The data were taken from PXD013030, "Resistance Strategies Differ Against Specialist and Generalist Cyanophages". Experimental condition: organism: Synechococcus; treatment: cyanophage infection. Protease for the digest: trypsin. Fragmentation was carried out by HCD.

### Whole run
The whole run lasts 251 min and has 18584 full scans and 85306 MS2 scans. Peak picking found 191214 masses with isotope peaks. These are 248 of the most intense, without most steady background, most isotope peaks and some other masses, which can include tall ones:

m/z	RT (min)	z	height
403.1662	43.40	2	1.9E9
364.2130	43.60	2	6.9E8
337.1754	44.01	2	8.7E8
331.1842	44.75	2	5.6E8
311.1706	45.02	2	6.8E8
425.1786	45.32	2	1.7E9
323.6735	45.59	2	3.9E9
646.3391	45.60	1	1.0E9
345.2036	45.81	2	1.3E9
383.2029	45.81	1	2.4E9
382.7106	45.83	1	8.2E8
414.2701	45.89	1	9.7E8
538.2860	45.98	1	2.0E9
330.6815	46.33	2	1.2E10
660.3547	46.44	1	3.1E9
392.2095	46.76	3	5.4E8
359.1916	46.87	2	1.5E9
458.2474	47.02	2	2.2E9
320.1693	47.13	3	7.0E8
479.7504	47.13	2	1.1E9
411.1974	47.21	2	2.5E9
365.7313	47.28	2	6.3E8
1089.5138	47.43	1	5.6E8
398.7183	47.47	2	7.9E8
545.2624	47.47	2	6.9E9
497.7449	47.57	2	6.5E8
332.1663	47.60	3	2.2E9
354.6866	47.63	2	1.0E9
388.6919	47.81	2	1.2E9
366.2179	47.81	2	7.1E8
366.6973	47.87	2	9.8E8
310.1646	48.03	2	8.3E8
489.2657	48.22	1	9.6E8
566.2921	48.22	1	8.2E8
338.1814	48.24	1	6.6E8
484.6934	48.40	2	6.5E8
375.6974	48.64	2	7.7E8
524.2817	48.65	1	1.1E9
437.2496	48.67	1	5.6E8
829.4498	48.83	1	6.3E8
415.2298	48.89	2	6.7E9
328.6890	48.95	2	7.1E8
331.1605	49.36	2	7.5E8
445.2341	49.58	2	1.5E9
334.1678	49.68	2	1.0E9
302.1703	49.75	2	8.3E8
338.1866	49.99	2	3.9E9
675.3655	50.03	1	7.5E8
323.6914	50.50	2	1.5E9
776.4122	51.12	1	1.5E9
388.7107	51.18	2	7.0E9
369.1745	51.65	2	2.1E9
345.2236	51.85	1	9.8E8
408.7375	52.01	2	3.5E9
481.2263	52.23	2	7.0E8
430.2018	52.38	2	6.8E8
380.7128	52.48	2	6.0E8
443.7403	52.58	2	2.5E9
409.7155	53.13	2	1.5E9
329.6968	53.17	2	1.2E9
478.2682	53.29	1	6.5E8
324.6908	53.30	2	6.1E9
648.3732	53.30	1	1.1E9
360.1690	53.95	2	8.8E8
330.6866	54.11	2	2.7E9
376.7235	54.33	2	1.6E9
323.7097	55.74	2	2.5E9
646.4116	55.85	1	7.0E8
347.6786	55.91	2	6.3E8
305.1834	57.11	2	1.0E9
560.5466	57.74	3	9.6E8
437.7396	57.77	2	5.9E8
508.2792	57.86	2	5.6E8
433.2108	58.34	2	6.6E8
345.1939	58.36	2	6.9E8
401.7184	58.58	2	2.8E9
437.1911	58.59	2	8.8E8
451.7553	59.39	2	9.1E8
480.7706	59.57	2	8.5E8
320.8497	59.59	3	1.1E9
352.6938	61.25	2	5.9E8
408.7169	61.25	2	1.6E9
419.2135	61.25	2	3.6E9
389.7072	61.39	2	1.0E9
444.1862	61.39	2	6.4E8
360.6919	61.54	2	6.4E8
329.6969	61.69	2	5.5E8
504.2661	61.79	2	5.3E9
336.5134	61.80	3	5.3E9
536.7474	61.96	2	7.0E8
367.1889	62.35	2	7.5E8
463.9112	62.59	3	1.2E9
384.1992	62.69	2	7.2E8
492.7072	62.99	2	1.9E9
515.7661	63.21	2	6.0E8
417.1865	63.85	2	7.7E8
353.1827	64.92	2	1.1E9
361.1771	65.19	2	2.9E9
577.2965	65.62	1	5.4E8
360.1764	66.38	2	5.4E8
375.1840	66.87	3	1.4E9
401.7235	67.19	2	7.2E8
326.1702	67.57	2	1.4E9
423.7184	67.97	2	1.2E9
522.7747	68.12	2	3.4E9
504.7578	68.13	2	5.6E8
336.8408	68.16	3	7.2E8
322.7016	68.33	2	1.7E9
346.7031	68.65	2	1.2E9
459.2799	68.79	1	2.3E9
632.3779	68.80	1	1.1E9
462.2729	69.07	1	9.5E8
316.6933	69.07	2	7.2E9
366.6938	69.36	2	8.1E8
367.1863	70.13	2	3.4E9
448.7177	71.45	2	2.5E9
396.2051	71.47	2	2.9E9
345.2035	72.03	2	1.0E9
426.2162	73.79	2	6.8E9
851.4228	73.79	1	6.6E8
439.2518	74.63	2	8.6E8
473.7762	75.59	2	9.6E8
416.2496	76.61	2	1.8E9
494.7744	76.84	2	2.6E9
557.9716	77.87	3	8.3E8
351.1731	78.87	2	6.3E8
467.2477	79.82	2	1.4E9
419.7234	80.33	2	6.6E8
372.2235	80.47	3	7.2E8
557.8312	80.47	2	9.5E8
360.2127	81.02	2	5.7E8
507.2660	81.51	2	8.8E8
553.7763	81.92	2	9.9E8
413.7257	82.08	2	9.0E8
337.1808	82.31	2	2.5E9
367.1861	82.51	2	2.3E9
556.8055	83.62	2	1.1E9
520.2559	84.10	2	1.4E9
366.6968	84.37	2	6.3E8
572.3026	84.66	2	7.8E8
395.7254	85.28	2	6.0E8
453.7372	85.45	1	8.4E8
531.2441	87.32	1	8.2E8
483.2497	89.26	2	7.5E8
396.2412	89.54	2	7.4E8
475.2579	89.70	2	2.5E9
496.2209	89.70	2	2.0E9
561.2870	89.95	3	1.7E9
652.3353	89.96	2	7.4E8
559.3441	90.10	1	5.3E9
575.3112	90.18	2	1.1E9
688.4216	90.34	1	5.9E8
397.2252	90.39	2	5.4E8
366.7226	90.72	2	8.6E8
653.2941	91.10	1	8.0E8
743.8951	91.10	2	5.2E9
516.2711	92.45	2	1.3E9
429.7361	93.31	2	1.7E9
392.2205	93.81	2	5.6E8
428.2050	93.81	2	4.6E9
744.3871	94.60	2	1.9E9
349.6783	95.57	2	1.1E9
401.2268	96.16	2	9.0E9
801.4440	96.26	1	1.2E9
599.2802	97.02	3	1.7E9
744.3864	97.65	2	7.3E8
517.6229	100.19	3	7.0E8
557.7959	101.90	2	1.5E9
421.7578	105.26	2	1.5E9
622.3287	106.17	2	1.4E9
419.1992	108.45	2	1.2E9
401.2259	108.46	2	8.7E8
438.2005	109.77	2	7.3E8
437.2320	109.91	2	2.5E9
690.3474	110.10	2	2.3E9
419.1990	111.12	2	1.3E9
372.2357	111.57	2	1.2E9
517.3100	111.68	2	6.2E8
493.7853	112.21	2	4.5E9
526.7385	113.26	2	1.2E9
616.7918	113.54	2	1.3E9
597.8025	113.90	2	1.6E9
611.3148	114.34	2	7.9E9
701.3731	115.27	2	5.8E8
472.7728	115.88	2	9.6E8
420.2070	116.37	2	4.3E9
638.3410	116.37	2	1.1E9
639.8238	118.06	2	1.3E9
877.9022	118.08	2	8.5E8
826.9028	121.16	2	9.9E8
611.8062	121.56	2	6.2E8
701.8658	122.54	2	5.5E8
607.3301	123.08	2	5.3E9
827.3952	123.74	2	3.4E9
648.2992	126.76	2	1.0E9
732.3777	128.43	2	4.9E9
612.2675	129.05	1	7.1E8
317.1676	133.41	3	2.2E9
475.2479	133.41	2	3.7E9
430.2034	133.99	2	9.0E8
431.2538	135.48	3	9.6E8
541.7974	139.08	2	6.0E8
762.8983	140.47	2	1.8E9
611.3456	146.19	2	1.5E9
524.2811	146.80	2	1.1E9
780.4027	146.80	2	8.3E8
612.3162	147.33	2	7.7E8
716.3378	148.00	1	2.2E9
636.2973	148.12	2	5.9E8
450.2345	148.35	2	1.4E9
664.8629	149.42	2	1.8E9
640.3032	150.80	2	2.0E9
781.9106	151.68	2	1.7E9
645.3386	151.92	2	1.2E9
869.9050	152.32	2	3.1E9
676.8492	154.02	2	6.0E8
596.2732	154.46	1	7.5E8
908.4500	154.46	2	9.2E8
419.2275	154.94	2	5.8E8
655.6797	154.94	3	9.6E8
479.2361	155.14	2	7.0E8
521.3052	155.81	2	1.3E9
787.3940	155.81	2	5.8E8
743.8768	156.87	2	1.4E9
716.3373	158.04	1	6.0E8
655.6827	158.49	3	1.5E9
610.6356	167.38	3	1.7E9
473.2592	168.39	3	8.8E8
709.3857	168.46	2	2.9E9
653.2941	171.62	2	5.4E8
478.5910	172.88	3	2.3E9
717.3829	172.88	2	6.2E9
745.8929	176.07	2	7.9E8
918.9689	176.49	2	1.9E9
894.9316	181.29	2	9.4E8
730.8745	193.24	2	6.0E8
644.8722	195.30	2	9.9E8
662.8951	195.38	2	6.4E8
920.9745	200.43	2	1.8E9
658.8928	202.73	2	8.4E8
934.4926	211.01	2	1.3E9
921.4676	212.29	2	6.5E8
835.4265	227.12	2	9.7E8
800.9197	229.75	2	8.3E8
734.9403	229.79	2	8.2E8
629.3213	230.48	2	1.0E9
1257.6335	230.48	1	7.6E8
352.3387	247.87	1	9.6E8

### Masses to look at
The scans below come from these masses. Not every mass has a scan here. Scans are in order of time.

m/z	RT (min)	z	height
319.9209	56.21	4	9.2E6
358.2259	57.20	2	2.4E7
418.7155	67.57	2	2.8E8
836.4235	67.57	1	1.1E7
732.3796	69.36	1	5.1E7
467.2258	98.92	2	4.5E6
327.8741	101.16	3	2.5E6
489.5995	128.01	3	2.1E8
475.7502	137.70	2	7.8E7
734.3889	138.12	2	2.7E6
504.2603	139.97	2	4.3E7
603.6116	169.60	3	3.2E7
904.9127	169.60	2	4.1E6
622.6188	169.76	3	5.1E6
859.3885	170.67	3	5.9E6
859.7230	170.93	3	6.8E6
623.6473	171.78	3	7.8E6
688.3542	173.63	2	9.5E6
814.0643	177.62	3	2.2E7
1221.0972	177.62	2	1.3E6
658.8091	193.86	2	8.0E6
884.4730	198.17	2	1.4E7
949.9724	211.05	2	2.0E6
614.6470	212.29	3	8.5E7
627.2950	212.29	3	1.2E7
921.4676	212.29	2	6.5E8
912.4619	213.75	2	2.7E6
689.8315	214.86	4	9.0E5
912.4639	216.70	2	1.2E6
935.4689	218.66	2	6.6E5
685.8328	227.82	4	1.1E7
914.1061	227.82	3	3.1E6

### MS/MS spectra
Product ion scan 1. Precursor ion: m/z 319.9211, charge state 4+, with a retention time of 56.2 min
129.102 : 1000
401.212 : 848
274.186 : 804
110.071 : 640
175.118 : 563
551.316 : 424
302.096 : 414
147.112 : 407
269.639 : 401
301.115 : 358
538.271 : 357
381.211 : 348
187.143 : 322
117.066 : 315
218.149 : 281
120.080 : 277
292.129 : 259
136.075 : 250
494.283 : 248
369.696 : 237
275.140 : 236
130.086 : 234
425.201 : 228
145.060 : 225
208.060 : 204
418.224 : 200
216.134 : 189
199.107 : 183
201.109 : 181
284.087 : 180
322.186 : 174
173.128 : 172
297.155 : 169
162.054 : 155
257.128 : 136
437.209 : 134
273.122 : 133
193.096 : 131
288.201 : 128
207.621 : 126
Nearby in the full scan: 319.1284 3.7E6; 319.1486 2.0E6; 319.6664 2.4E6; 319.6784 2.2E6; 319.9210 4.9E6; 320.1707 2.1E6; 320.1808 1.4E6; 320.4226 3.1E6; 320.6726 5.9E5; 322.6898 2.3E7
Candidates, best first:
- SKPEPSIHPER (confidence 99%)
Marked peaks:
ion	m/z
immonium H	110.071
y1	175.118
b2-NH3	199.107
y3^2+	201.109
b2	216.134
y4^2+	269.639
y6^2+	369.696
y3	401.212
y7^2+	418.224
b4-NH3	425.201
y4	538.271

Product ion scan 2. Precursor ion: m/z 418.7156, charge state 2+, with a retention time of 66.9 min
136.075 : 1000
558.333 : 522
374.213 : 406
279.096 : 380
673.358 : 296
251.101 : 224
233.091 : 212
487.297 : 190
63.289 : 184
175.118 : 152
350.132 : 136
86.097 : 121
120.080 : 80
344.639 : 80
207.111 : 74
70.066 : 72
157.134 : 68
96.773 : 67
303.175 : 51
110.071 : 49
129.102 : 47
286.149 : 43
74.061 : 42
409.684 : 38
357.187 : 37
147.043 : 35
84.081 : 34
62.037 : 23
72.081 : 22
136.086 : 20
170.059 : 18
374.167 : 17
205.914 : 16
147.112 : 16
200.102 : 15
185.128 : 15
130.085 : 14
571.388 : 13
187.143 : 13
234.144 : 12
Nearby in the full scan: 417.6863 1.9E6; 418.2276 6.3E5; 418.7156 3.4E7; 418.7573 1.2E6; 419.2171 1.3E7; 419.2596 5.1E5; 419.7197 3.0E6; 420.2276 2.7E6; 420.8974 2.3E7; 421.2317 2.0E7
Candidates, best first:
- YDAIAQR (confidence 99%)
Marked peaks:
ion	m/z
immonium L/I	86.097
immonium Y	136.075
int(AI-CO)	157.134
y1	175.118
int(AI)	185.128
int(AQ)	200.102
a2	251.101
b2	279.096
y2-NH3	286.149
y2	303.175
b3	350.132
y3-NH3	357.187
y3	374.213
y4	487.297
y5	558.333
y6	673.358

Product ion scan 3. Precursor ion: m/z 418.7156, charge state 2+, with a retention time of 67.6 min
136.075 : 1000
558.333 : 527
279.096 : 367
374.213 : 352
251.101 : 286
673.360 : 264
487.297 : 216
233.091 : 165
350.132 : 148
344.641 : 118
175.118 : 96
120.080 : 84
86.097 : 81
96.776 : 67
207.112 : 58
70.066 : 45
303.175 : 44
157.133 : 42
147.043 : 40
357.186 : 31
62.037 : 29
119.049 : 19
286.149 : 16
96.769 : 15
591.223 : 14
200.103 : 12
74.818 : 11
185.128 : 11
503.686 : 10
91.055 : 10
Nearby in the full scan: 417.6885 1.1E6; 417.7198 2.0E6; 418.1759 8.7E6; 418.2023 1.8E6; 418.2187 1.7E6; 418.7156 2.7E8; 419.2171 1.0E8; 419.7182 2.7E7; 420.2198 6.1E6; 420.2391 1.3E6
Same precursor as scan 2. The peaks in common include scan 2's b2, b3, y1, y2, y3, y4, y5 and y6.
Candidates, best first:
- YDAIAQR (confidence 99%)
Marked peaks:
ion	m/z
immonium L/I	86.097
immonium Y	136.075
int(AI-CO)	157.133
y1	175.118
int(AI)	185.128
int(AQ)	200.103
a2	251.101
b2	279.096
y2-NH3	286.149
y2	303.175
b3	350.132
y3-NH3	357.186
y3	374.213
y4	487.297
y5	558.333
y6	673.360

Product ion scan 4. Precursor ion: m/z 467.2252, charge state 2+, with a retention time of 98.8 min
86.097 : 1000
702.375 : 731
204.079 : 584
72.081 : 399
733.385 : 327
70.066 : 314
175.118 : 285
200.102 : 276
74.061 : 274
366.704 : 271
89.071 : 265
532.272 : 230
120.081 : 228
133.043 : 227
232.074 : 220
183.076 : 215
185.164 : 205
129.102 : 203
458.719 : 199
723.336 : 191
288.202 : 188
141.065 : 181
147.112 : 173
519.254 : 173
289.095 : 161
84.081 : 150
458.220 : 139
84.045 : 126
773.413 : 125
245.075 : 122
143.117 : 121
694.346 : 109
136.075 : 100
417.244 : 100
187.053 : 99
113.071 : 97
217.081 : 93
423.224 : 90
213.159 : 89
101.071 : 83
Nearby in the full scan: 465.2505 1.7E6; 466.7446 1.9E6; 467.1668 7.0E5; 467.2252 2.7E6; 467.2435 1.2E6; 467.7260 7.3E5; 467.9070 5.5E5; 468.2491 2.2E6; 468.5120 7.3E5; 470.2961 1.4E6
Candidates, best first:
- C(+57.02)AGLDEIR (confidence 99%)
Marked peaks:
ion	m/z
immonium E-H2O	84.045
immonium L/I	86.097
a1	133.043
y1	175.118
a2	204.079
int(DE-CO)	217.081
b2	232.074
int(DE)	245.075
y2	288.202
b3	289.095
y3	417.244
p-H2O^2+	458.220
y4	532.272
y6	702.375
y7	773.413

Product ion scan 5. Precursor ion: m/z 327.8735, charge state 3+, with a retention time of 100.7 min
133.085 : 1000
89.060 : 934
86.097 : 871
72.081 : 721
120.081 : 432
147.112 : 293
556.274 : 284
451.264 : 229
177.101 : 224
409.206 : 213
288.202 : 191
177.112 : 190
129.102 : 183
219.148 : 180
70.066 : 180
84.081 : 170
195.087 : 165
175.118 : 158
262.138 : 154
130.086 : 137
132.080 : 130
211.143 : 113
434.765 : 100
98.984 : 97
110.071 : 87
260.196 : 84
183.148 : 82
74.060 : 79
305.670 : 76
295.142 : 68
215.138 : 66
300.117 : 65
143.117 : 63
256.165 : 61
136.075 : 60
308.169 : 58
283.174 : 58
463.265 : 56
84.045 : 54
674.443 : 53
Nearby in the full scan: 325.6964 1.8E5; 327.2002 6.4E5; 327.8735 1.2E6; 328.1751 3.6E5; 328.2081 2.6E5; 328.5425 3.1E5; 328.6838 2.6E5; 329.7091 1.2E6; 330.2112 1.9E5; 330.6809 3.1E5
Candidates, best first: no reliable match

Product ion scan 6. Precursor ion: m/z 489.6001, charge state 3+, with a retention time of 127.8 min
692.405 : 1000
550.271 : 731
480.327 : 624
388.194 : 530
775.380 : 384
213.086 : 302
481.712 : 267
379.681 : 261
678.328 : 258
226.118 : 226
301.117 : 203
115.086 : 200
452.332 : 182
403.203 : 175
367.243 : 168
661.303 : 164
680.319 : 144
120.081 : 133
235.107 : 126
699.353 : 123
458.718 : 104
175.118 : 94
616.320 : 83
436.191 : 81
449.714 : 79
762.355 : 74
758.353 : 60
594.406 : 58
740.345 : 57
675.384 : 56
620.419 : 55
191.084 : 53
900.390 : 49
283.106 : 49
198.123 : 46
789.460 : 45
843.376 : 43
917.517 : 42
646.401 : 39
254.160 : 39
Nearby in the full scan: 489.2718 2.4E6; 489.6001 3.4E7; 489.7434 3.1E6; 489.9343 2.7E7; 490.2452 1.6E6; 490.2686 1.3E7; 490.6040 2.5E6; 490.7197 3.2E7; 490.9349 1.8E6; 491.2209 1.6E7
Candidates, best first:
- RPILPDPQFNNR (confidence 99%)
Marked peaks:
ion	m/z
immonium F	120.081
y1	175.118
int(PQ-CO)	198.123
int(PD)	213.086
int(PQ)	226.118
b2	254.160
b3	367.243
y6-NH3^2+	379.681
y6^2+	388.194
y3	403.203
a4	452.332
b4	480.327
y4	550.271
y5-NH3	661.303
b6-NH3	675.384
y5	678.328
b6	692.405
y6-NH3	758.353
y6	775.380
b7	789.460
b8	917.517

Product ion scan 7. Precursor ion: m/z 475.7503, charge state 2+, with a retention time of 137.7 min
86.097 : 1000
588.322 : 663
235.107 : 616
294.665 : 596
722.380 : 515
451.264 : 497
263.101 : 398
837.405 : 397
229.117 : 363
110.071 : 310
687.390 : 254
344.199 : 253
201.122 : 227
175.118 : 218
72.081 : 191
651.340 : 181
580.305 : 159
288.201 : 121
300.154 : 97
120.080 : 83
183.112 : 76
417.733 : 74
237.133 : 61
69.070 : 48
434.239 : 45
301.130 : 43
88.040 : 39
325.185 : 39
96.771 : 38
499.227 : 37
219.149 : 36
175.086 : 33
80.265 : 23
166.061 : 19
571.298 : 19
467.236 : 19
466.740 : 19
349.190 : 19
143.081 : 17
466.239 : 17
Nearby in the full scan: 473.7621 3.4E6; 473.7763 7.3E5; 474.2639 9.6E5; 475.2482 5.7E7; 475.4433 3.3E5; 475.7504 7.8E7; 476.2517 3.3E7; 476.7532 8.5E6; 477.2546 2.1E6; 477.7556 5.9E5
Candidates, best first:
- VEAAEYIR (confidence 98%)
Marked peaks:
ion	m/z
immonium V	72.081
immonium L/I	86.097
int(AA)	143.081
y1	175.118
a2	201.122
b2	229.117
y2	288.201
b3	300.154
y3-NH3	434.239
y3	451.264
p-H2O^2+	466.740
p-NH3^2+	467.236
y4	580.305
y5	651.340
y6	722.380

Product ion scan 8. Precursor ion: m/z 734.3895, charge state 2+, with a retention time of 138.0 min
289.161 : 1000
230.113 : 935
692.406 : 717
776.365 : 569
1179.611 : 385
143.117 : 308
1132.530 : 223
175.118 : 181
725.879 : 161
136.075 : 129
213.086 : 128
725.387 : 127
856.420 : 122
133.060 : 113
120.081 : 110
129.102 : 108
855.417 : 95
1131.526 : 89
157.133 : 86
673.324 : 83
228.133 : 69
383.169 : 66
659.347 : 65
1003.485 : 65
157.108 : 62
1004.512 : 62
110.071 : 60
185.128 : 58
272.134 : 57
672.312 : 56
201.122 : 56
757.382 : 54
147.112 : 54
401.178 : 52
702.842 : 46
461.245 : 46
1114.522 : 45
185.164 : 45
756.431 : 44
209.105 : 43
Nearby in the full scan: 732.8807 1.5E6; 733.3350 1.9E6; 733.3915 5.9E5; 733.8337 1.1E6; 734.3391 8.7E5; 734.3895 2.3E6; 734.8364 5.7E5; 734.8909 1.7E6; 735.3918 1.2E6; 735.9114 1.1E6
Against scan 6, the neutral mass is about 0.99 Da heavier. The peaks in common include scan 6's b6 and y1. Shifted by that mass: scan 6's y6 to 776.365.
Candidates, best first:
- RPILPDPQFN(+0.98)NR (confidence 55%)
Marked peaks:
ion	m/z
immonium F	120.081
y1-H2O	157.108
y1	175.118
int(PD)	213.086
y2-NH3	272.134
y2	289.161
b6	692.406
p-H2O^2+	725.387
p-NH3^2+	725.879
y6	776.365
b10	1179.611

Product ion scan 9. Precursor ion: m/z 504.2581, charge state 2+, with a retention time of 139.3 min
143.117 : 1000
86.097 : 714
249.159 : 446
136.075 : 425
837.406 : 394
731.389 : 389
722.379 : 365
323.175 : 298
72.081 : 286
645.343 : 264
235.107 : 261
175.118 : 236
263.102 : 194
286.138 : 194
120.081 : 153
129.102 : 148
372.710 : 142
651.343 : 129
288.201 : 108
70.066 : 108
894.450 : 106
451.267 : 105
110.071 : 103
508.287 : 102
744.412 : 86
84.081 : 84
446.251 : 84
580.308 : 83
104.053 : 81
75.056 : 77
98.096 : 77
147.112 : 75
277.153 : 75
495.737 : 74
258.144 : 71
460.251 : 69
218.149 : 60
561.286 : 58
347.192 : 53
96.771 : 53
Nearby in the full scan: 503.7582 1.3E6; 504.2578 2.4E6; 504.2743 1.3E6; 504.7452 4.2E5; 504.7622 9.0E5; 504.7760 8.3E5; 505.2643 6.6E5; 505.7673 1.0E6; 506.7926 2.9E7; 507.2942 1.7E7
Candidates, best first:
- (+57.02)-VEAAEYIR (confidence 45%)
- VE(+57.02)AAEYIR (confidence 25%)
Too few site-determining ions to place the modification firmly.
Marked peaks (best match):
ion	m/z
immonium V	72.081
immonium L/I	86.097
a1	129.102
immonium Y	136.075
y1	175.118
a2	258.144
b2	286.138
y2	288.201
y3	451.267
y4	580.308
y5	651.343
y6	722.379

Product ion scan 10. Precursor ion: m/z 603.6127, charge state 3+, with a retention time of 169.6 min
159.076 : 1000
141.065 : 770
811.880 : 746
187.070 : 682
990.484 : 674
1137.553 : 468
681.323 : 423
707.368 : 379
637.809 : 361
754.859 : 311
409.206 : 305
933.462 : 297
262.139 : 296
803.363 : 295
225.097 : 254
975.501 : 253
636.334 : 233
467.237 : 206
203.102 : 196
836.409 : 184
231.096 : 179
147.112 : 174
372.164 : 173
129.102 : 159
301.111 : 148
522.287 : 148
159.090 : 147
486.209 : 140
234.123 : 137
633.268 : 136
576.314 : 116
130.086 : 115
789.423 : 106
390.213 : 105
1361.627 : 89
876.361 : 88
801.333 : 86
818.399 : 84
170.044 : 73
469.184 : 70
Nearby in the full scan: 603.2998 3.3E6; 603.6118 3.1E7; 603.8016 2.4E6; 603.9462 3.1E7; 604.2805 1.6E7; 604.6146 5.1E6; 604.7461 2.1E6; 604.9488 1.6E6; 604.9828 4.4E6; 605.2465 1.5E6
Candidates, best first:
- GENFSHFGPEANLFDK (confidence 99%)
Marked peaks:
ion	m/z
y1-H2O	129.102
y1-NH3	130.086
y1	147.112
a2	159.076
b2	187.070
int(SH)	225.097
y2	262.139
b3	301.111
int(FSH)	372.164
y3	409.206
y8^2+	467.237
int(NFSH)	486.209
y4	522.287
y5	636.334
y11^2+	637.809
y12^2+	681.323
y6	707.368
y13^2+	754.859
b7-H2O	801.333
y14-NH3^2+	803.363
y14^2+	811.880
y7-H2O	818.399
y7	836.409
b8	876.361
y8	933.462
y9	990.484
y10	1137.553
y12	1361.627

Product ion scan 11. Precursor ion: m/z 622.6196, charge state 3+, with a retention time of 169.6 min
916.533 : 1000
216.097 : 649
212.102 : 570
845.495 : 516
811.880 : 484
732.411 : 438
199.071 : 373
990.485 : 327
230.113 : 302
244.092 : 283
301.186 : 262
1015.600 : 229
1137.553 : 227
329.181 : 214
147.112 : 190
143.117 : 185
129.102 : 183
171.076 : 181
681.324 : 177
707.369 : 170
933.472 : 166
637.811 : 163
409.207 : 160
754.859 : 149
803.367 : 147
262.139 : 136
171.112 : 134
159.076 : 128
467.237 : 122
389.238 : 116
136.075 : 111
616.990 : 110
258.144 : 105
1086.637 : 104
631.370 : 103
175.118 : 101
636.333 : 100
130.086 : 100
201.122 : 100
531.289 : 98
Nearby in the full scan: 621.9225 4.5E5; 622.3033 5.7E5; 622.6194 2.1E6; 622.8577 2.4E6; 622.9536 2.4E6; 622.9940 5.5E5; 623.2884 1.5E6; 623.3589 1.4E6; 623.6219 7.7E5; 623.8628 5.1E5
Candidates, best first:
- GE(+57.02)NFSHFGPEANLFDK (confidence 40%)
- (+57.02)-GENFSHFGPEANLFDK (confidence 30%)
Too few site-determining ions to place the modification firmly.
Marked peaks (best match):
ion	m/z
y1-H2O	129.102
y1-NH3	130.086
y1	147.112
a2	216.097
b2	244.092
y2	262.139
y3	409.207
y8^2+	467.237
y5	636.333
y11^2+	637.811
y12^2+	681.324
y6	707.369
y13^2+	754.859
y14-NH3^2+	803.367
y14^2+	811.880
y8	933.472
y9	990.485
y10	1137.553

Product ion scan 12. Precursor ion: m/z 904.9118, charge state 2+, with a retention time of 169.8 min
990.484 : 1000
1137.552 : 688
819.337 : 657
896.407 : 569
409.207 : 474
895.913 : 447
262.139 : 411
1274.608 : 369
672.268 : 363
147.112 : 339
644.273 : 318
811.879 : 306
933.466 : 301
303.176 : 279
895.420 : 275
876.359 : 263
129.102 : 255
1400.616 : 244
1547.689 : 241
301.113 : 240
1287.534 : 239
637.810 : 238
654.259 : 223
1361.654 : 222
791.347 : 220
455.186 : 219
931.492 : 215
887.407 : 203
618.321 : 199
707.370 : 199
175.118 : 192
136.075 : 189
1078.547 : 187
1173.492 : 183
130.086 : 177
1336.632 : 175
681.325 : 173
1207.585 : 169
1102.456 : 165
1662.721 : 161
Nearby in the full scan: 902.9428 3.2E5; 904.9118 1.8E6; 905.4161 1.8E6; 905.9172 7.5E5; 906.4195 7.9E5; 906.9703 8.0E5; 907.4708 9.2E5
Same neutral mass as scan 10, in a different charge state and at about the same time. The peaks in common include that scan's y6, y8, y9, y10, y11^2+, y12, y12^2+ and y14^2+.
Candidates, best first:
- GENFSHFGPEANLFDK (confidence 99%)
Marked peaks:
ion	m/z
y1-H2O	129.102
y1-NH3	130.086
y1	147.112
y2	262.139
b3	301.113
y3	409.207
y5-H2O	618.321
y11^2+	637.810
b12^2+	644.273
b6-H2O	654.259
b6	672.268
y12^2+	681.325
y6	707.370
a7	791.347
y14^2+	811.879
b7	819.337
b8	876.359
p-H2O^2+	895.913
p-NH3^2+	896.407
y8	933.466
y9	990.484
b10	1102.456
y10	1137.552
b11	1173.492
y11	1274.608
b12	1287.534
y12	1361.654
b13	1400.616
b14	1547.689
b15	1662.721

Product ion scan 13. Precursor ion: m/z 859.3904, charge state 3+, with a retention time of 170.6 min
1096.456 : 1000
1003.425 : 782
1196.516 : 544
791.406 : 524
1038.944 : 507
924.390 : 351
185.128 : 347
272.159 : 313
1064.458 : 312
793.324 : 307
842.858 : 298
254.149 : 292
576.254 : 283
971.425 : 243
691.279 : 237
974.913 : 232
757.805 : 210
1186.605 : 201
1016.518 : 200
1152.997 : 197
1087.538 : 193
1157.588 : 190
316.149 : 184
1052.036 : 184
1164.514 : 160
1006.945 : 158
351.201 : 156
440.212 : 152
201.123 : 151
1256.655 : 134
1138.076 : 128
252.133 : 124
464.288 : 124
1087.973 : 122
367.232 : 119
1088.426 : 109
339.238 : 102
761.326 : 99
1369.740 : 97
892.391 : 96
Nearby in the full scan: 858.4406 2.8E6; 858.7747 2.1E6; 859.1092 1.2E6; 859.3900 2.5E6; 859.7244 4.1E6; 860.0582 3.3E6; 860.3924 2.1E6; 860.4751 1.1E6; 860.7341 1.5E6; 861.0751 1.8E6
Candidates, best first:
- ALSIDAGTYVAGFSNM(+15.99)RN(+0.98)DGC(+57.02)SPR (confidence 80%)
- ALSIDAGTYVAGFSN(+0.98)M(+15.99)RNDGC(+57.02)SPR (confidence 20%)
Too few site-determining ions to place the modification firmly.
Marked peaks (best match):
ion	m/z
b2	185.128
int(LS)	201.123
b3-H2O	254.149
b3	272.159
int(SID)	316.149
b4-H2O	367.232
y5	576.254
y6	691.279
y13^2+	757.805
y14-CH4SO^2+	761.326
y14^2+	793.324
y15^2+	842.858
y16-CH4SO^2+	892.391
y16^2+	924.390
y18-CH4SO^2+	971.425
y17^2+	974.913
y18^2+	1003.425
y19-CH4SO^2+	1006.945
y19^2+	1038.944
y20-CH4SO^2+	1064.458
y20^2+	1096.456
b22^2+	1152.997
y22-CH4SO^2+	1164.514
y22^2+	1196.516

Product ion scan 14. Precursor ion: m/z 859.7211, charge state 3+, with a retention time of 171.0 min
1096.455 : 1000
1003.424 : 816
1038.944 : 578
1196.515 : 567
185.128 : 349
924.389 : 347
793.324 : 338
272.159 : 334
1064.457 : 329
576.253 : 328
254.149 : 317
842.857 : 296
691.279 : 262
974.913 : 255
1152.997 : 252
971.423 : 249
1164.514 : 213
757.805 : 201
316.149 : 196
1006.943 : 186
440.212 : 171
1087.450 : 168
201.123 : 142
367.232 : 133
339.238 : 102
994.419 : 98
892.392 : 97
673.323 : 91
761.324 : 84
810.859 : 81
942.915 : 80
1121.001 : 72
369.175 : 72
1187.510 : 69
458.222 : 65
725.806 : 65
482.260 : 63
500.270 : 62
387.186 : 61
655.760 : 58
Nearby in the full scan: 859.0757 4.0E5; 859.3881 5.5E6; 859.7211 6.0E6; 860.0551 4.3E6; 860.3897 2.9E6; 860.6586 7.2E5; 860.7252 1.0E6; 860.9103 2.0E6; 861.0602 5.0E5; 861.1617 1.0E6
Candidates, best first:
- ALSIDAGTYVAGFSNM(+15.99)RN(+0.98)DGC(+57.02)SPR isolated at M+1 (confidence 75%)
- ALSIDAGTYVAGFSN(+0.98)M(+15.99)RNDGC(+57.02)SPR isolated at M+1 (confidence 15%)
Marked peaks (best match):
ion	m/z
b2	185.128
int(LS)	201.123
b3-H2O	254.149
b3	272.159
int(SID)	316.149
b4-H2O	367.232
int(SIDA)	387.186
b5-H2O	482.260
b5	500.270
y5	576.253
y11^2+	655.760
y6	691.279
y13-CH4SO^2+	725.806
y13^2+	757.805
y14-CH4SO^2+	761.324
y14^2+	793.324
y15-CH4SO^2+	810.859
y15^2+	842.857
y16-CH4SO^2+	892.392
y16^2+	924.389
y17-CH4SO^2+	942.915
y18-CH4SO^2+	971.423
y17^2+	974.913
y18-H2O^2+	994.419
y18^2+	1003.424
y19-CH4SO^2+	1006.943
y19^2+	1038.944
y20-CH4SO^2+	1064.457
y20-H2O^2+	1087.450
y20^2+	1096.455
b22^2+	1152.997
y22-CH4SO^2+	1164.514
y22-H2O^2+	1187.510
y22^2+	1196.515

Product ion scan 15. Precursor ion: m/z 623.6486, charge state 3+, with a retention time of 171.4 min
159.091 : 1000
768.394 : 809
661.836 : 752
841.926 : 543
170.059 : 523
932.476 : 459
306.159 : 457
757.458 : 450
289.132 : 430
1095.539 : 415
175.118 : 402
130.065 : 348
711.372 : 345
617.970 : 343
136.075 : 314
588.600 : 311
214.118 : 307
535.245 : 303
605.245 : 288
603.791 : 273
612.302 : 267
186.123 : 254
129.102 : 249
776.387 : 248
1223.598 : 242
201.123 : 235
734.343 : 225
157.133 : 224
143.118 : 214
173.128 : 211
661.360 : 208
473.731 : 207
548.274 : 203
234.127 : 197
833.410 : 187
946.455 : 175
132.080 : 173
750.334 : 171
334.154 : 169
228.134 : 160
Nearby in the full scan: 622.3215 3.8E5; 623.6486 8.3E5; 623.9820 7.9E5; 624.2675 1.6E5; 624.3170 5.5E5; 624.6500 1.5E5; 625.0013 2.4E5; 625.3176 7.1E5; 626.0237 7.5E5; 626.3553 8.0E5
Candidates, best first:
- WFNVVQYGVDKETQR (confidence 99%)
Marked peaks:
ion	m/z
immonium Y	136.075
immonium W	159.091
y1	175.118
int(NV-CO)	186.123
int(NV)	214.118
int(VQ)	228.134
a2	306.159
b2	334.154
y9^2+	548.274
y10-NH3^2+	603.791
y10^2+	612.302
p-NH3^3+	617.970
y5	661.360
y11^2+	661.836
y12^2+	711.372
y13^2+	768.394
y6	776.387
y14-NH3^2+	833.410
y14^2+	841.926
y8	932.476
y9	1095.539
y10	1223.598

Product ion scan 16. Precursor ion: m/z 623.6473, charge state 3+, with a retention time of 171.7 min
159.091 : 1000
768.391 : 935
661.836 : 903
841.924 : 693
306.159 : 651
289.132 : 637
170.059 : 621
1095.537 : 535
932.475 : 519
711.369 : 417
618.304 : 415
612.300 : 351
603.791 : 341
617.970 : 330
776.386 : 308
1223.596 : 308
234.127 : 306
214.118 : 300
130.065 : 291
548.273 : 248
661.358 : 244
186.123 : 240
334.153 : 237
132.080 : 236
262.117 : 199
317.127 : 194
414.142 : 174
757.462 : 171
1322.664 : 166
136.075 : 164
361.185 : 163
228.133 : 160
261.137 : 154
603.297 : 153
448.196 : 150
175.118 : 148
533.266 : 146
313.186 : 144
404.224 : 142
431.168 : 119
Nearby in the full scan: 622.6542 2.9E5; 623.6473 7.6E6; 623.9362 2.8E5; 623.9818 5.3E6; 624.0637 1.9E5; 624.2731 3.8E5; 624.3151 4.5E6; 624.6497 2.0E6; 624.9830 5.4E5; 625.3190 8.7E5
The same precursor as scan 15 and at about the same time. Shared peaks include scan 15's y9, y9^2+, y10, y10^2+, y11^2+, y12^2+, y13^2+ and y14^2+.
Candidates, best first:
- WFNVVQYGVDKETQR (confidence 99%)
Marked peaks:
ion	m/z
immonium Y	136.075
immonium W	159.091
y1	175.118
int(NV-CO)	186.123
int(NV)	214.118
int(VQ)	228.133
int(FN)	262.117
a2	306.159
int(NVV)	313.186
b2	334.153
int(FNV)	361.185
y3	404.224
b3-NH3	431.168
b3	448.196
y4	533.266
y9^2+	548.273
y10-H2O^2+	603.297
y10-NH3^2+	603.791
y10^2+	612.300
p-NH3^3+	617.970
p-NH3^3+ 13C	618.304
y5	661.358
y11^2+	661.836
y12^2+	711.369
y13^2+	768.391
y6	776.386
y14^2+	841.924
y8	932.475
y9	1095.537
y10	1223.596
y11	1322.664

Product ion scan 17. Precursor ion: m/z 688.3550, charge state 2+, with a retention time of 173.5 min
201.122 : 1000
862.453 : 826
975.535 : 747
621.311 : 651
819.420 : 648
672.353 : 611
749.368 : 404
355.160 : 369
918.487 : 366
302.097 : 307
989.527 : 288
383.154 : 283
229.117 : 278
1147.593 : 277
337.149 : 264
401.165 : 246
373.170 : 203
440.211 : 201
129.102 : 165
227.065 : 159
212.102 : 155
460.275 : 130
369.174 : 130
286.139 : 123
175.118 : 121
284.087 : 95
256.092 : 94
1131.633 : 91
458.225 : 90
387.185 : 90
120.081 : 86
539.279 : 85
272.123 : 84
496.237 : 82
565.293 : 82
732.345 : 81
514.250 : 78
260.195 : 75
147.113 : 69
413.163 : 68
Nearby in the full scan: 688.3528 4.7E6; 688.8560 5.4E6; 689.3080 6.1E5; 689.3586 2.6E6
Candidates, best first:
- DIGTAVFPDAELK (confidence 99%)
Marked peaks:
ion	m/z
immonium F	120.081
y1-H2O	129.102
y1	147.113
a2	201.122
b2	229.117
y2	260.195
b3	286.139
b4-H2O	369.174
b4	387.185
int(PDAE)	413.163
b5-H2O	440.211
b5	458.225
y4	460.275
b6-H2O	539.279
y11-H2O^2+	565.293
y6	672.353
y7	819.420
y8	918.487
y9	989.527
y11	1147.593

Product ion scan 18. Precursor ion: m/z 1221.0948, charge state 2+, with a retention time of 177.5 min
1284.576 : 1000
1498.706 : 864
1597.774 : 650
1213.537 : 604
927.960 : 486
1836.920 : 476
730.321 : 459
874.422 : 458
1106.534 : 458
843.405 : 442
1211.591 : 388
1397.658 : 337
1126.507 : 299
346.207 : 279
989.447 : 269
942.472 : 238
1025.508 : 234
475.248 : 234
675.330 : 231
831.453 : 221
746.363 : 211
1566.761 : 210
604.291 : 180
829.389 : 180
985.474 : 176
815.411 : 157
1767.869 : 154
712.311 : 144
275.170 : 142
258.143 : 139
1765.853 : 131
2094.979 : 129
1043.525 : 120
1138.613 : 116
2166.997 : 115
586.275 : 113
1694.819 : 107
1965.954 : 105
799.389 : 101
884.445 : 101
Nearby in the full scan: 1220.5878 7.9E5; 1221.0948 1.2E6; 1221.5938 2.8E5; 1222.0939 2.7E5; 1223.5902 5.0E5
Candidates, best first:
- IDIEDSGIVTIASHDGAAAEEAQK isolated at M+1 (confidence 99%)
Marked peaks:
ion	m/z
y2-NH3	258.143
y2	275.170
y3	346.207
y4	475.248
b5	586.275
y5	604.291
y6	675.330
b7-H2O	712.311
b7	730.321
y7	746.363
y16^2+	799.389
a8	815.411
b8	843.405
y9	874.422
y18^2+	884.445
y19^2+	927.960
b9	942.472
y20^2+	985.474
y10	989.447
b10-H2O	1025.508
b10	1043.525
y22^2+	1106.534
y11	1126.507
p-H2O^2+	1211.591
y12	1213.537
y13	1284.576
y14	1397.658
y15	1498.706
b15	1566.761
y16	1597.774
b17	1694.819
b18	1765.853
y18	1767.869
b21	2094.979

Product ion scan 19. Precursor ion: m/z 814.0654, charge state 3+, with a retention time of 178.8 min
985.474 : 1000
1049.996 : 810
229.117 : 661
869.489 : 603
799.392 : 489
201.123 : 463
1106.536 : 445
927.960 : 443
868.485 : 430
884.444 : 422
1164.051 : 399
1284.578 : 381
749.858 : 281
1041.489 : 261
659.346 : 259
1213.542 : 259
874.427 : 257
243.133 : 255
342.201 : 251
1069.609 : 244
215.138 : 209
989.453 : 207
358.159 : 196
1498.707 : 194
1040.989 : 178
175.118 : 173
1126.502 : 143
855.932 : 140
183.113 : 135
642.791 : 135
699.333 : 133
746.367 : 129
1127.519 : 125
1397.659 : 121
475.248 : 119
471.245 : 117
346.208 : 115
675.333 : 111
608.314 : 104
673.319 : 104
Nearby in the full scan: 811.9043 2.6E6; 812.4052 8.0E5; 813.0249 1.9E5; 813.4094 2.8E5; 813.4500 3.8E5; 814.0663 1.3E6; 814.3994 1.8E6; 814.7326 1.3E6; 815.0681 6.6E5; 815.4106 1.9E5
Candidates, best first:
- IDIEDSGIVTIASHDGAAAEEAQK (confidence 99%)
Marked peaks:
ion	m/z
a2	201.123
int(TI)	215.138
b2	229.117
int(IE)	243.133
b3	342.201
y3	346.208
int(DIE)	358.159
b4	471.245
y4	475.248
y13^2+	642.791
y6	675.333
y14^2+	699.333
y7	746.367
y15^2+	749.858
y16^2+	799.392
y17^2+	855.932
y9	874.427
y18^2+	884.444
y19^2+	927.960
y20^2+	985.474
y10	989.453
y21-H2O^2+	1040.989
y21-NH3^2+	1041.489
y21^2+	1049.996
y22^2+	1106.536
y11	1126.502
y23^2+	1164.051
y12	1213.542
y13	1284.578
y14	1397.659
y15	1498.707

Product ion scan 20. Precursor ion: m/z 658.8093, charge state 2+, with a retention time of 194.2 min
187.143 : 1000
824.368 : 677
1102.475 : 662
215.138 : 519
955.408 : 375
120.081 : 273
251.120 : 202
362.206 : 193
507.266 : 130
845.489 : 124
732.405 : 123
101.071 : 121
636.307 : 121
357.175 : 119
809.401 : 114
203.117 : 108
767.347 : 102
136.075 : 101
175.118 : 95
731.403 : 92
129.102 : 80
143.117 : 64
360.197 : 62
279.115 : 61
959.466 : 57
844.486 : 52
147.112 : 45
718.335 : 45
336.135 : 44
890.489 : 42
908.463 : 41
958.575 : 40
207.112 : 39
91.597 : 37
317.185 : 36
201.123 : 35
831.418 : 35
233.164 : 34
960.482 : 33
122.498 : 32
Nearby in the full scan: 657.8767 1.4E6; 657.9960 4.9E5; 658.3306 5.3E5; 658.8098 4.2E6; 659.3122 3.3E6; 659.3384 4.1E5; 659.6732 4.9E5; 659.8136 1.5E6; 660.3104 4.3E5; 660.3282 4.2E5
Candidates, best first:
- TIFMGMEFGQR (confidence 99%)
Marked peaks:
ion	m/z
immonium Q	101.071
immonium F	120.081
y1	175.118
a2	187.143
b2	215.138
int(FM-CO)	251.120
int(FM)	279.115
int(FMG)	336.135
y3	360.197
b3	362.206
y4	507.266
y5	636.307
y6	767.347
y7	824.368
y8	955.408
y9	1102.475

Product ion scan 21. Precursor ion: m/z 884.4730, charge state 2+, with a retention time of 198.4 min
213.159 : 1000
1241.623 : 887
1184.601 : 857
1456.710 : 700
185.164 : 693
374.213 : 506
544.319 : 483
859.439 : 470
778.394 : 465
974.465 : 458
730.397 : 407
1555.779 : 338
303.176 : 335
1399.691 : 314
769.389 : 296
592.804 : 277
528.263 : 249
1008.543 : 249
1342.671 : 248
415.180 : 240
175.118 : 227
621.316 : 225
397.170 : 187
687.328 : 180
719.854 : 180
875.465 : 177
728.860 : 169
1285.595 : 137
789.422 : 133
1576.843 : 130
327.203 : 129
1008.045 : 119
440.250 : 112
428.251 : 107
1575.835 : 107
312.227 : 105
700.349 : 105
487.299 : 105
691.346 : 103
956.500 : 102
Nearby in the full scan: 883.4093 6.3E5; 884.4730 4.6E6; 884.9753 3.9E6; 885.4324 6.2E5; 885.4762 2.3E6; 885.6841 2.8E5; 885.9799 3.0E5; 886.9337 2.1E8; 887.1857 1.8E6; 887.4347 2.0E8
Candidates, best first:
- LVVGGTGPLDEWGIAGAR (confidence 99%)
Marked peaks:
ion	m/z
y1	175.118
a2	185.164
b2	213.159
y3	303.176
b3	312.227
y4	374.213
y5	487.299
y6	544.319
y11^2+	592.804
y12^2+	621.316
y14-H2O^2+	691.346
y14^2+	700.349
y15-H2O^2+	719.854
y15^2+	728.860
y7	730.397
y16-H2O^2+	769.389
y16^2+	778.394
y8	859.439
p-H2O^2+	875.465
y9	974.465
y11	1184.601
y12	1241.623
y13	1342.671
y14	1399.691
y15	1456.710
y16	1555.779

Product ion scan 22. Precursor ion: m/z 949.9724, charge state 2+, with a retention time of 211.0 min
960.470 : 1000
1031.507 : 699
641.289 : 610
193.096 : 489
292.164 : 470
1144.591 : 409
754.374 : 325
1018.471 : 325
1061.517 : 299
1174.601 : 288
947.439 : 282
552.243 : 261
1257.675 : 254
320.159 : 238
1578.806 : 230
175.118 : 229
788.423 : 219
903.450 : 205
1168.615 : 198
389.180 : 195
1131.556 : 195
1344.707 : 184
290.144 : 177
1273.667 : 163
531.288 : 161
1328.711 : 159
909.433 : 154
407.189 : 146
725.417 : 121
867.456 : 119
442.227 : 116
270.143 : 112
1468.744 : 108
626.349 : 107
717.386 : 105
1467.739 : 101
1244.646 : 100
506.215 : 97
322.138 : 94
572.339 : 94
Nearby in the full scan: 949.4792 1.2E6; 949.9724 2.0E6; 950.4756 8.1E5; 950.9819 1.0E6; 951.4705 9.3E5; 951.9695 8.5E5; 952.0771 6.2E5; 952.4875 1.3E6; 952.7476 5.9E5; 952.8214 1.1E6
Candidates, best first:
- (+57.02)-YISYALLAGDASVLDDR (confidence 35%)
Marked peaks:
ion	m/z
y1	175.118
a1	193.096
y2	290.144
y9	947.439
y10	1018.471
y11	1131.556
y12	1244.646

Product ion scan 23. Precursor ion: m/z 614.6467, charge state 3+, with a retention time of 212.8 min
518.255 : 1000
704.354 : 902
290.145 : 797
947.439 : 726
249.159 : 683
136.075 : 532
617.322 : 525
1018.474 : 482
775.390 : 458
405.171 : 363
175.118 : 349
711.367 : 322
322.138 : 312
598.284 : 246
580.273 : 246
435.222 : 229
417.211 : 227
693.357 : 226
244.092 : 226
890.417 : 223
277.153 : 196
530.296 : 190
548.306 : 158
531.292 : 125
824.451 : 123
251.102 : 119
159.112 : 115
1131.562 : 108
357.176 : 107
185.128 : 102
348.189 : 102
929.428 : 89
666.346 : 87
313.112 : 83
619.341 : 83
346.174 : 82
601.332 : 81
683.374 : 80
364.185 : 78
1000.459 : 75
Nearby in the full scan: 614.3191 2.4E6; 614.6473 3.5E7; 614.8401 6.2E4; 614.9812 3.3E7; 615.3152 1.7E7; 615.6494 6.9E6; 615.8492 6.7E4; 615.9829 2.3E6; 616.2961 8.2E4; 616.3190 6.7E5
Candidates, best first:
- YISYALLAGDASVLDDR (confidence 95%)
Marked peaks:
ion	m/z
immonium Y	136.075
y1	175.118
int(AL)	185.128
int(AGD)	244.092
a2	249.159
int(SY)	251.102
b2	277.153
y2	290.145
int(SYA)	322.138
b3-H2O	346.174
int(YAL)	348.189
int(LAGD)	357.176
b3	364.185
y3	405.171
int(ISYA)	435.222
y4	518.255
b5-H2O	580.273
b5	598.284
y5	617.322
a6	683.374
b6-H2O	693.357
y6	704.354
b6	711.367
y7	775.390
b7	824.451
y8	890.417
y9-H2O	929.428
y9	947.439
y10-H2O	1000.459
y10	1018.474
y11	1131.562

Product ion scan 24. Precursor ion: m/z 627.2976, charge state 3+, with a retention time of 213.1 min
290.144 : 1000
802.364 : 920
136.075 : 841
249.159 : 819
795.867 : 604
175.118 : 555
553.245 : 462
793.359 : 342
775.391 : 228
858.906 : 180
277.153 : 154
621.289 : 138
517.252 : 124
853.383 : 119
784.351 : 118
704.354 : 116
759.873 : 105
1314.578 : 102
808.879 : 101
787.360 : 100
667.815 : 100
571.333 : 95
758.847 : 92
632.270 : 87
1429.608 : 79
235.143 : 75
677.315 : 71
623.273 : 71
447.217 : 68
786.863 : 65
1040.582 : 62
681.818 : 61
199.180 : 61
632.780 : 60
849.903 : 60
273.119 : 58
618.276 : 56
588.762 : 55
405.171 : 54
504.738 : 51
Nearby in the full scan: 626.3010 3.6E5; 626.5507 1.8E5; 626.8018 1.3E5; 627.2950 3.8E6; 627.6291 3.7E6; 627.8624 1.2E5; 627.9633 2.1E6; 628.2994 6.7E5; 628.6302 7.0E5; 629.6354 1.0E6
Relative to scan 23, this peptide measures about 37.95 Da heavier. The peaks in common include scan 23's b2, y1, y2, y3, y6 and y7.
Candidates, best first:
- YISYALLAGDASVLDDR + a potassium ion in place of a proton (+37.956 Da) (site open) (confidence 90%)
Marked peaks:
ion	m/z
immonium Y	136.075
y1	175.118
a2	249.159
y2-NH3	273.119
b2	277.153
y2	290.144
y3	405.171
p-H2O^3+	621.289
y13^2+	677.315
y6	704.354
y14^2+	758.847
y7	775.391
y15-H2O^2+	793.359
y15^2+	802.364
y16-H2O^2+	849.903
y16^2+	858.906

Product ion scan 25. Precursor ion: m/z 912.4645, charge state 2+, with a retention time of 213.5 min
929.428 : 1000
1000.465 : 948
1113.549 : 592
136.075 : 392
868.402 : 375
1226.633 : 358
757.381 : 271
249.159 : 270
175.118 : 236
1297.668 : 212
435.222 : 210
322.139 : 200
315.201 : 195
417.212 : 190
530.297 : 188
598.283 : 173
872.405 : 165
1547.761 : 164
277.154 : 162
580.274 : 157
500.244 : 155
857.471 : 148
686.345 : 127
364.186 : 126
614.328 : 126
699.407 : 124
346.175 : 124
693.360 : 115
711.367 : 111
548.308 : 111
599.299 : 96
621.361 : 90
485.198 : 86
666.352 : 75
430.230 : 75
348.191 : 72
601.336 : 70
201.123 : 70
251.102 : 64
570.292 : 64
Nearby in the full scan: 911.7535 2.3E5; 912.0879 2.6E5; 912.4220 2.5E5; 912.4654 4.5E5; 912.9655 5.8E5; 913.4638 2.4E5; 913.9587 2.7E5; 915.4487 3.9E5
Candidates, best first:
- YISYALLAGDASVLD(-18.01)DR (confidence 45%)
- YISYALLAGDASVLDD(-18.01)R (confidence 45%)
Too few site-determining ions to place the modification firmly.
Marked peaks (best match):
ion	m/z
immonium Y	136.075
y1	175.118
int(IS)	201.123
a2	249.159
int(SY)	251.102
b2	277.154
int(SYA)	322.139
b3-H2O	346.175
int(YAL)	348.191
b3	364.186
int(ISYA)	435.222
y4	500.244
a5	570.292
b5-H2O	580.274
b5	598.283
y6	686.345
b6-H2O	693.360
b6	711.367
y7	757.381
y8	872.405
y9	929.428
y10	1000.465
y11	1113.549
y12	1226.633
y13	1297.668
y15	1547.761

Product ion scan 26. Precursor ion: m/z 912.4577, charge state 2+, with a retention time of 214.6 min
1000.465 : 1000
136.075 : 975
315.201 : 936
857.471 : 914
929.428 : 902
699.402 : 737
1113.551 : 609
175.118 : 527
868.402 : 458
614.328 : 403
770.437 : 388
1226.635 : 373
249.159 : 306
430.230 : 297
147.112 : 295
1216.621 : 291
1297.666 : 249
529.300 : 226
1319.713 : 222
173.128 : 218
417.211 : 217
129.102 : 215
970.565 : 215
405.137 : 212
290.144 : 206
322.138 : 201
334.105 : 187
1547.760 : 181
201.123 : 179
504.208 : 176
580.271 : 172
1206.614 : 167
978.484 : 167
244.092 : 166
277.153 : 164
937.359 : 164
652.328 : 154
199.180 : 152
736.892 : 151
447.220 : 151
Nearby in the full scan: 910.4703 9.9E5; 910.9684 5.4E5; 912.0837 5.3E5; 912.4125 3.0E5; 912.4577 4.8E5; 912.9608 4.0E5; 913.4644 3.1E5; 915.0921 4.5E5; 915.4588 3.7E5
Candidates, best first:
- YISYALLAGDASVLD(-18.01)DR (confidence 35%)
- YISYALLAGD(-18.01)ASVLDDR (confidence 35%)
- YISYALLAGDAS(-18.01)VLDDR (confidence 15%)
Too few site-determining ions to place the modification firmly.
Marked peaks (best match):
ion	m/z
immonium Y	136.075
int(IS-CO)	173.128
y1	175.118
int(IS)	201.123
int(AGD)	244.092
a2	249.159
b2	277.153
y2	290.144
int(SYA)	322.138
b5-H2O	580.271
y9	929.428
y10	1000.465
y11	1113.551
y12	1226.635
y13	1297.666
y15	1547.760

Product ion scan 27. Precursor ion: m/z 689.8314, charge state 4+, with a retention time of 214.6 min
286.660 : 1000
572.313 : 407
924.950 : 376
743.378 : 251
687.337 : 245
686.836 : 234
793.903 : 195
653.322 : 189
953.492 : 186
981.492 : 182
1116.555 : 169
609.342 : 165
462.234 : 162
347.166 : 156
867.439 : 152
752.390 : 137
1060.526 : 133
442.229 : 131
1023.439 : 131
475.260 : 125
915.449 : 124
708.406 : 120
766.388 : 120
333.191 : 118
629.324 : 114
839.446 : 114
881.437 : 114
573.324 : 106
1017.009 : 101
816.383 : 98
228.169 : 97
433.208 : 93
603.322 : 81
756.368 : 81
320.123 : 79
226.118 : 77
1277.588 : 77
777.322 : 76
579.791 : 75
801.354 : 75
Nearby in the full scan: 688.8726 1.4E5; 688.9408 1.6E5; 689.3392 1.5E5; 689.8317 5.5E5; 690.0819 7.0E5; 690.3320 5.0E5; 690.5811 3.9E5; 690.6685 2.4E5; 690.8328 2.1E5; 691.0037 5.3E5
Candidates, best first:
- FGDGIM(+15.99)SAIDFTLDVDKVEDPKGDR (confidence 65%)
- FGDGIM(+15.99)SAIDFTIDVDKVEDPKGDR (confidence 30%)
The I/L forms fit the peaks equally well.
Marked peaks (best match):
ion	m/z
int(KV)	228.169
y5^2+	286.660
b3	320.123
y3	347.166
y4	475.260
y5	572.313
y10^2+	579.791
y11^2+	629.324
y12^2+	686.836
y6	687.337
y13^2+	743.378
y20^3+	756.368
b8-H2O	777.322
y14^2+	793.903
y7	816.383
y15^2+	867.439
y8	915.449
y16^2+	924.950
y17^2+	981.492
y18^2+	1017.009
b10	1023.439
y19^2+	1060.526

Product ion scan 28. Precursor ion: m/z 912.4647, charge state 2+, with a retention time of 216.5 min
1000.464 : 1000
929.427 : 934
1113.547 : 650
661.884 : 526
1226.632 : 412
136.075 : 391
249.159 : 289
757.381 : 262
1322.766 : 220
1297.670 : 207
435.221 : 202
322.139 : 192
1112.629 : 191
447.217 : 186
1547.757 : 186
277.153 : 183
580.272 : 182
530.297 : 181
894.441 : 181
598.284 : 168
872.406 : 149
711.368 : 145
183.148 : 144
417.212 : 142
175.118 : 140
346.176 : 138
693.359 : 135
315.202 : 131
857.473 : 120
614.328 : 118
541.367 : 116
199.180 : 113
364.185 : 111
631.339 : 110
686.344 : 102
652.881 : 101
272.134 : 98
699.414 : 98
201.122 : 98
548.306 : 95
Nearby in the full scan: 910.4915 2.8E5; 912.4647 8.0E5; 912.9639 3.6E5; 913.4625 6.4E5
Against scan 23, the neutral mass is about 18.00 Da lighter. The peaks in common include scan 23's b2, b3, b5, b6 and y1. Shifted by that mass: that scan's y2 to 272.134, y6 to 686.344, y7 to 757.381, y8 to 872.406, y9 to 929.427.
Candidates, best first:
- YISYALLAGDASVLDD(-18.01)R (confidence 80%)
- YISYALLAGDASVLD(-18.01)DR (confidence 5%)
Too few site-determining ions to place the modification firmly.
Marked peaks (best match):
ion	m/z
immonium Y	136.075
y1	175.118
int(IS)	201.122
a2	249.159
y2	272.134
b2	277.153
int(SYA)	322.139
b3-H2O	346.176
b3	364.185
int(ISYA)	435.221
b5-H2O	580.272
b5	598.284
y6	686.344
b6-H2O	693.359
b6	711.368
y7	757.381
y8	872.406
y9	929.427
y10	1000.464
y11	1113.547
y12	1226.632
y13	1297.670
y15	1547.757

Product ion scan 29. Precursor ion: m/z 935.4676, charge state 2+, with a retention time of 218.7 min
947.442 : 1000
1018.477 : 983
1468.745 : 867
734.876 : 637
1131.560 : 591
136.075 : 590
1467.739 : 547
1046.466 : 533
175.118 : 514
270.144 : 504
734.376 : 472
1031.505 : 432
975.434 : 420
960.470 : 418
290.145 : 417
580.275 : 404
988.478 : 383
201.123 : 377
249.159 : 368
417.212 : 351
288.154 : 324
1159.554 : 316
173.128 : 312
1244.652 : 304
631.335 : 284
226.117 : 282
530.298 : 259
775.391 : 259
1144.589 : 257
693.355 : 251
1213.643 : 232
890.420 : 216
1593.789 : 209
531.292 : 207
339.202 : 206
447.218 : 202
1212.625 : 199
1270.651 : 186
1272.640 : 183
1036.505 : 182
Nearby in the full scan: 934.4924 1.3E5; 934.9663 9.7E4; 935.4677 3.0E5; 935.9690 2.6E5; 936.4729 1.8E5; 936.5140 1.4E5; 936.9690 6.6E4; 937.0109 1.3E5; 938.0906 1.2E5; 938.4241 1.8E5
Compared with scan 23, this peptide measures about 28.00 Da heavier. The peaks in common include that scan's y1, y2, y7, y8, y9, y10 and y11.
Candidates, best first:
- YIS(+27.99)YALLAGDASVLDDR (confidence 60%)
- (+27.99)-YISYALLAGDASVLDDR (confidence 5%)
Too few site-determining ions to place the modification firmly.
Marked peaks (best match):
ion	m/z
immonium Y	136.075
y1	175.118
a2	249.159
y2	290.145
y7	775.391
y8	890.420
y9	947.442
y10	1018.477
y11	1131.560
y12	1244.652

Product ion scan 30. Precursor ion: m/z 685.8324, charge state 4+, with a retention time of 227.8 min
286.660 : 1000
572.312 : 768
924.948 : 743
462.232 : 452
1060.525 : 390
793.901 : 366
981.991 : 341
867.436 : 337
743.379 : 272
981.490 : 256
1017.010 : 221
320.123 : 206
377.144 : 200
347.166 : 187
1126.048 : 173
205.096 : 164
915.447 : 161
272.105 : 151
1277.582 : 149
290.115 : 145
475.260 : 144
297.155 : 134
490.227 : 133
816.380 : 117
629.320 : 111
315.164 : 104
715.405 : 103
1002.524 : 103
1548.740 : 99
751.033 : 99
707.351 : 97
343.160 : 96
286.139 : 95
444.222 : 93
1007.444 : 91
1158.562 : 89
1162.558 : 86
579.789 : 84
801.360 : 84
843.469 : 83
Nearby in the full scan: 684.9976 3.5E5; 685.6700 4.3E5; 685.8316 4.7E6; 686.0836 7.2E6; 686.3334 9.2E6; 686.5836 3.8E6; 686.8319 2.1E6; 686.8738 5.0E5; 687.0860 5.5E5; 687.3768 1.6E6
Candidates, best first:
- FGDGIMSAIDFTLDVDKVEDPKGDR (confidence 65%)
- FGDGIMSAIDFTIDVDKVEDPKGDR (confidence 30%)
The I/L forms fit the peaks equally well.
Marked peaks (best match):
ion	m/z
b2	205.096
int(MSA-H2O)	272.105
int(DGI)	286.139
y5^2+	286.660
int(MSA)	290.115
b3	320.123
int(GDGI)	343.160
y3	347.166
b4	377.144
a5	462.232
y4	475.260
b5	490.227
y5	572.312
y10^2+	579.789
y11^2+	629.320
y19^3+	707.351
y13^2+	743.379
y20^3+	751.033
y14^2+	793.901
y7	816.380
y15^2+	867.436
y8	915.447
y16^2+	924.948
y17^2+	981.490
y17^2+ 13C	981.991
b10	1007.444
y18^2+	1017.010
y19^2+	1060.525
y20^2+	1126.048
y10	1158.562

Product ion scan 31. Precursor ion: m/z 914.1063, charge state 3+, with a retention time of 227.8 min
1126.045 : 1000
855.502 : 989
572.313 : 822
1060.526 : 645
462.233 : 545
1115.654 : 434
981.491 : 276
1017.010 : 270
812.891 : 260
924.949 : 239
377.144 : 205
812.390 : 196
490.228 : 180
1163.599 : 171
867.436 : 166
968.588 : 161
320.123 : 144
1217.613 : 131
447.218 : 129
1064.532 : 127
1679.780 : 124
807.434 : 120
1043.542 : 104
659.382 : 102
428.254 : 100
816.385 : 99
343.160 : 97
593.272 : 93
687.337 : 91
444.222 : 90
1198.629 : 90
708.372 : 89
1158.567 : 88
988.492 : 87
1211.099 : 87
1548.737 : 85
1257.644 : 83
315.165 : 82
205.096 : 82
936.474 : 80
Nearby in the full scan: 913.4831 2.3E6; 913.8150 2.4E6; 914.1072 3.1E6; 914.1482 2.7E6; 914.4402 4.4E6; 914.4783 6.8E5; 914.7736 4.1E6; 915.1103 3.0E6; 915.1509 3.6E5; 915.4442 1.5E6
Candidates, best first:
- FGDGIMSAIDFTLDVDKVEDPKGDR (confidence 65%)
- FGDGIMSAIDFTIDVDKVEDPKGDR (confidence 30%)
The I/L forms fit the peaks equally well.
Marked peaks (best match):
ion	m/z
b2	205.096
b3	320.123
int(GDGI)	343.160
b4	377.144
a5	462.233
b5	490.228
y5	572.313
y6	687.337
y7	816.385
y15^2+	867.436
y16^2+	924.949
y17^2+	981.491
y18^2+	1017.010
y9	1043.542
y19^2+	1060.526
y20^2+	1126.045
y10	1158.567
y22^2+	1211.099
y11	1257.644

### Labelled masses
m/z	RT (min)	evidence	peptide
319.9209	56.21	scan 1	SKPEPSIHPER
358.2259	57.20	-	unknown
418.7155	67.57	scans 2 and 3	YDAIAQR
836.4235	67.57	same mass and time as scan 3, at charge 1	YDAIAQR
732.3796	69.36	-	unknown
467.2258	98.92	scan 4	C(+57.02)AGLDEIR
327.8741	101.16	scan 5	unknown
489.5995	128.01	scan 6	RPILPDPQFNNR
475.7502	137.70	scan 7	VEAAEYIR
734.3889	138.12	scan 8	RPILPDPQFN(+0.98)NR (uncertain)
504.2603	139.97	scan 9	(+57.02)-VEAAEYIR (only a guess)
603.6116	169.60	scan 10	GENFSHFGPEANLFDK
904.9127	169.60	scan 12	GENFSHFGPEANLFDK
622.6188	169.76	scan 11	GE(+57.02)NFSHFGPEANLFDK (only a guess)
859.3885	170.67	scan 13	ALSIDAGTYVAGFSNM(+15.99)RN(+0.98)DGC(+57.02)SPR (site uncertain)
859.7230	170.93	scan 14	ALSIDAGTYVAGFSNM(+15.99)RN(+0.98)DGC(+57.02)SPR isolated at M+1 (uncertain)
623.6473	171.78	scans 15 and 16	WFNVVQYGVDKETQR
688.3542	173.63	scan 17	DIGTAVFPDAELK
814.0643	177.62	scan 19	IDIEDSGIVTIASHDGAAAEEAQK
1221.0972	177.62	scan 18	IDIEDSGIVTIASHDGAAAEEAQK isolated at M+1
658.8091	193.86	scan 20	TIFMGMEFGQR
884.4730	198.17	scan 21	LVVGGTGPLDEWGIAGAR
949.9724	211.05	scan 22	(+57.02)-YISYALLAGDASVLDDR (only a guess)
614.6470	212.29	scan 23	YISYALLAGDASVLDDR
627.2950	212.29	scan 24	YISYALLAGDASVLDDR, carrying a potassium ion in place of a proton (+37.956 Da) at an undetermined site
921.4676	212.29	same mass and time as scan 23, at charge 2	YISYALLAGDASVLDDR
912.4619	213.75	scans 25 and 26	YISYALLAGDASVLD(-18.01)DR (site uncertain)
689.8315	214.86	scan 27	FGDGIM(+15.99)SAIDFTLDVDKVEDPKGDR (I or L uncertain)
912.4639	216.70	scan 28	YISYALLAGDASVLDD(-18.01)R (site uncertain)
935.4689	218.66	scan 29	YIS(+27.99)YALLAGDASVLDDR (uncertain)
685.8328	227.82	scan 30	FGDGIMSAIDFTLDVDKVEDPKGDR (I or L uncertain)
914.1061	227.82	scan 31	FGDGIMSAIDFTLDVDKVEDPKGDR (I or L uncertain)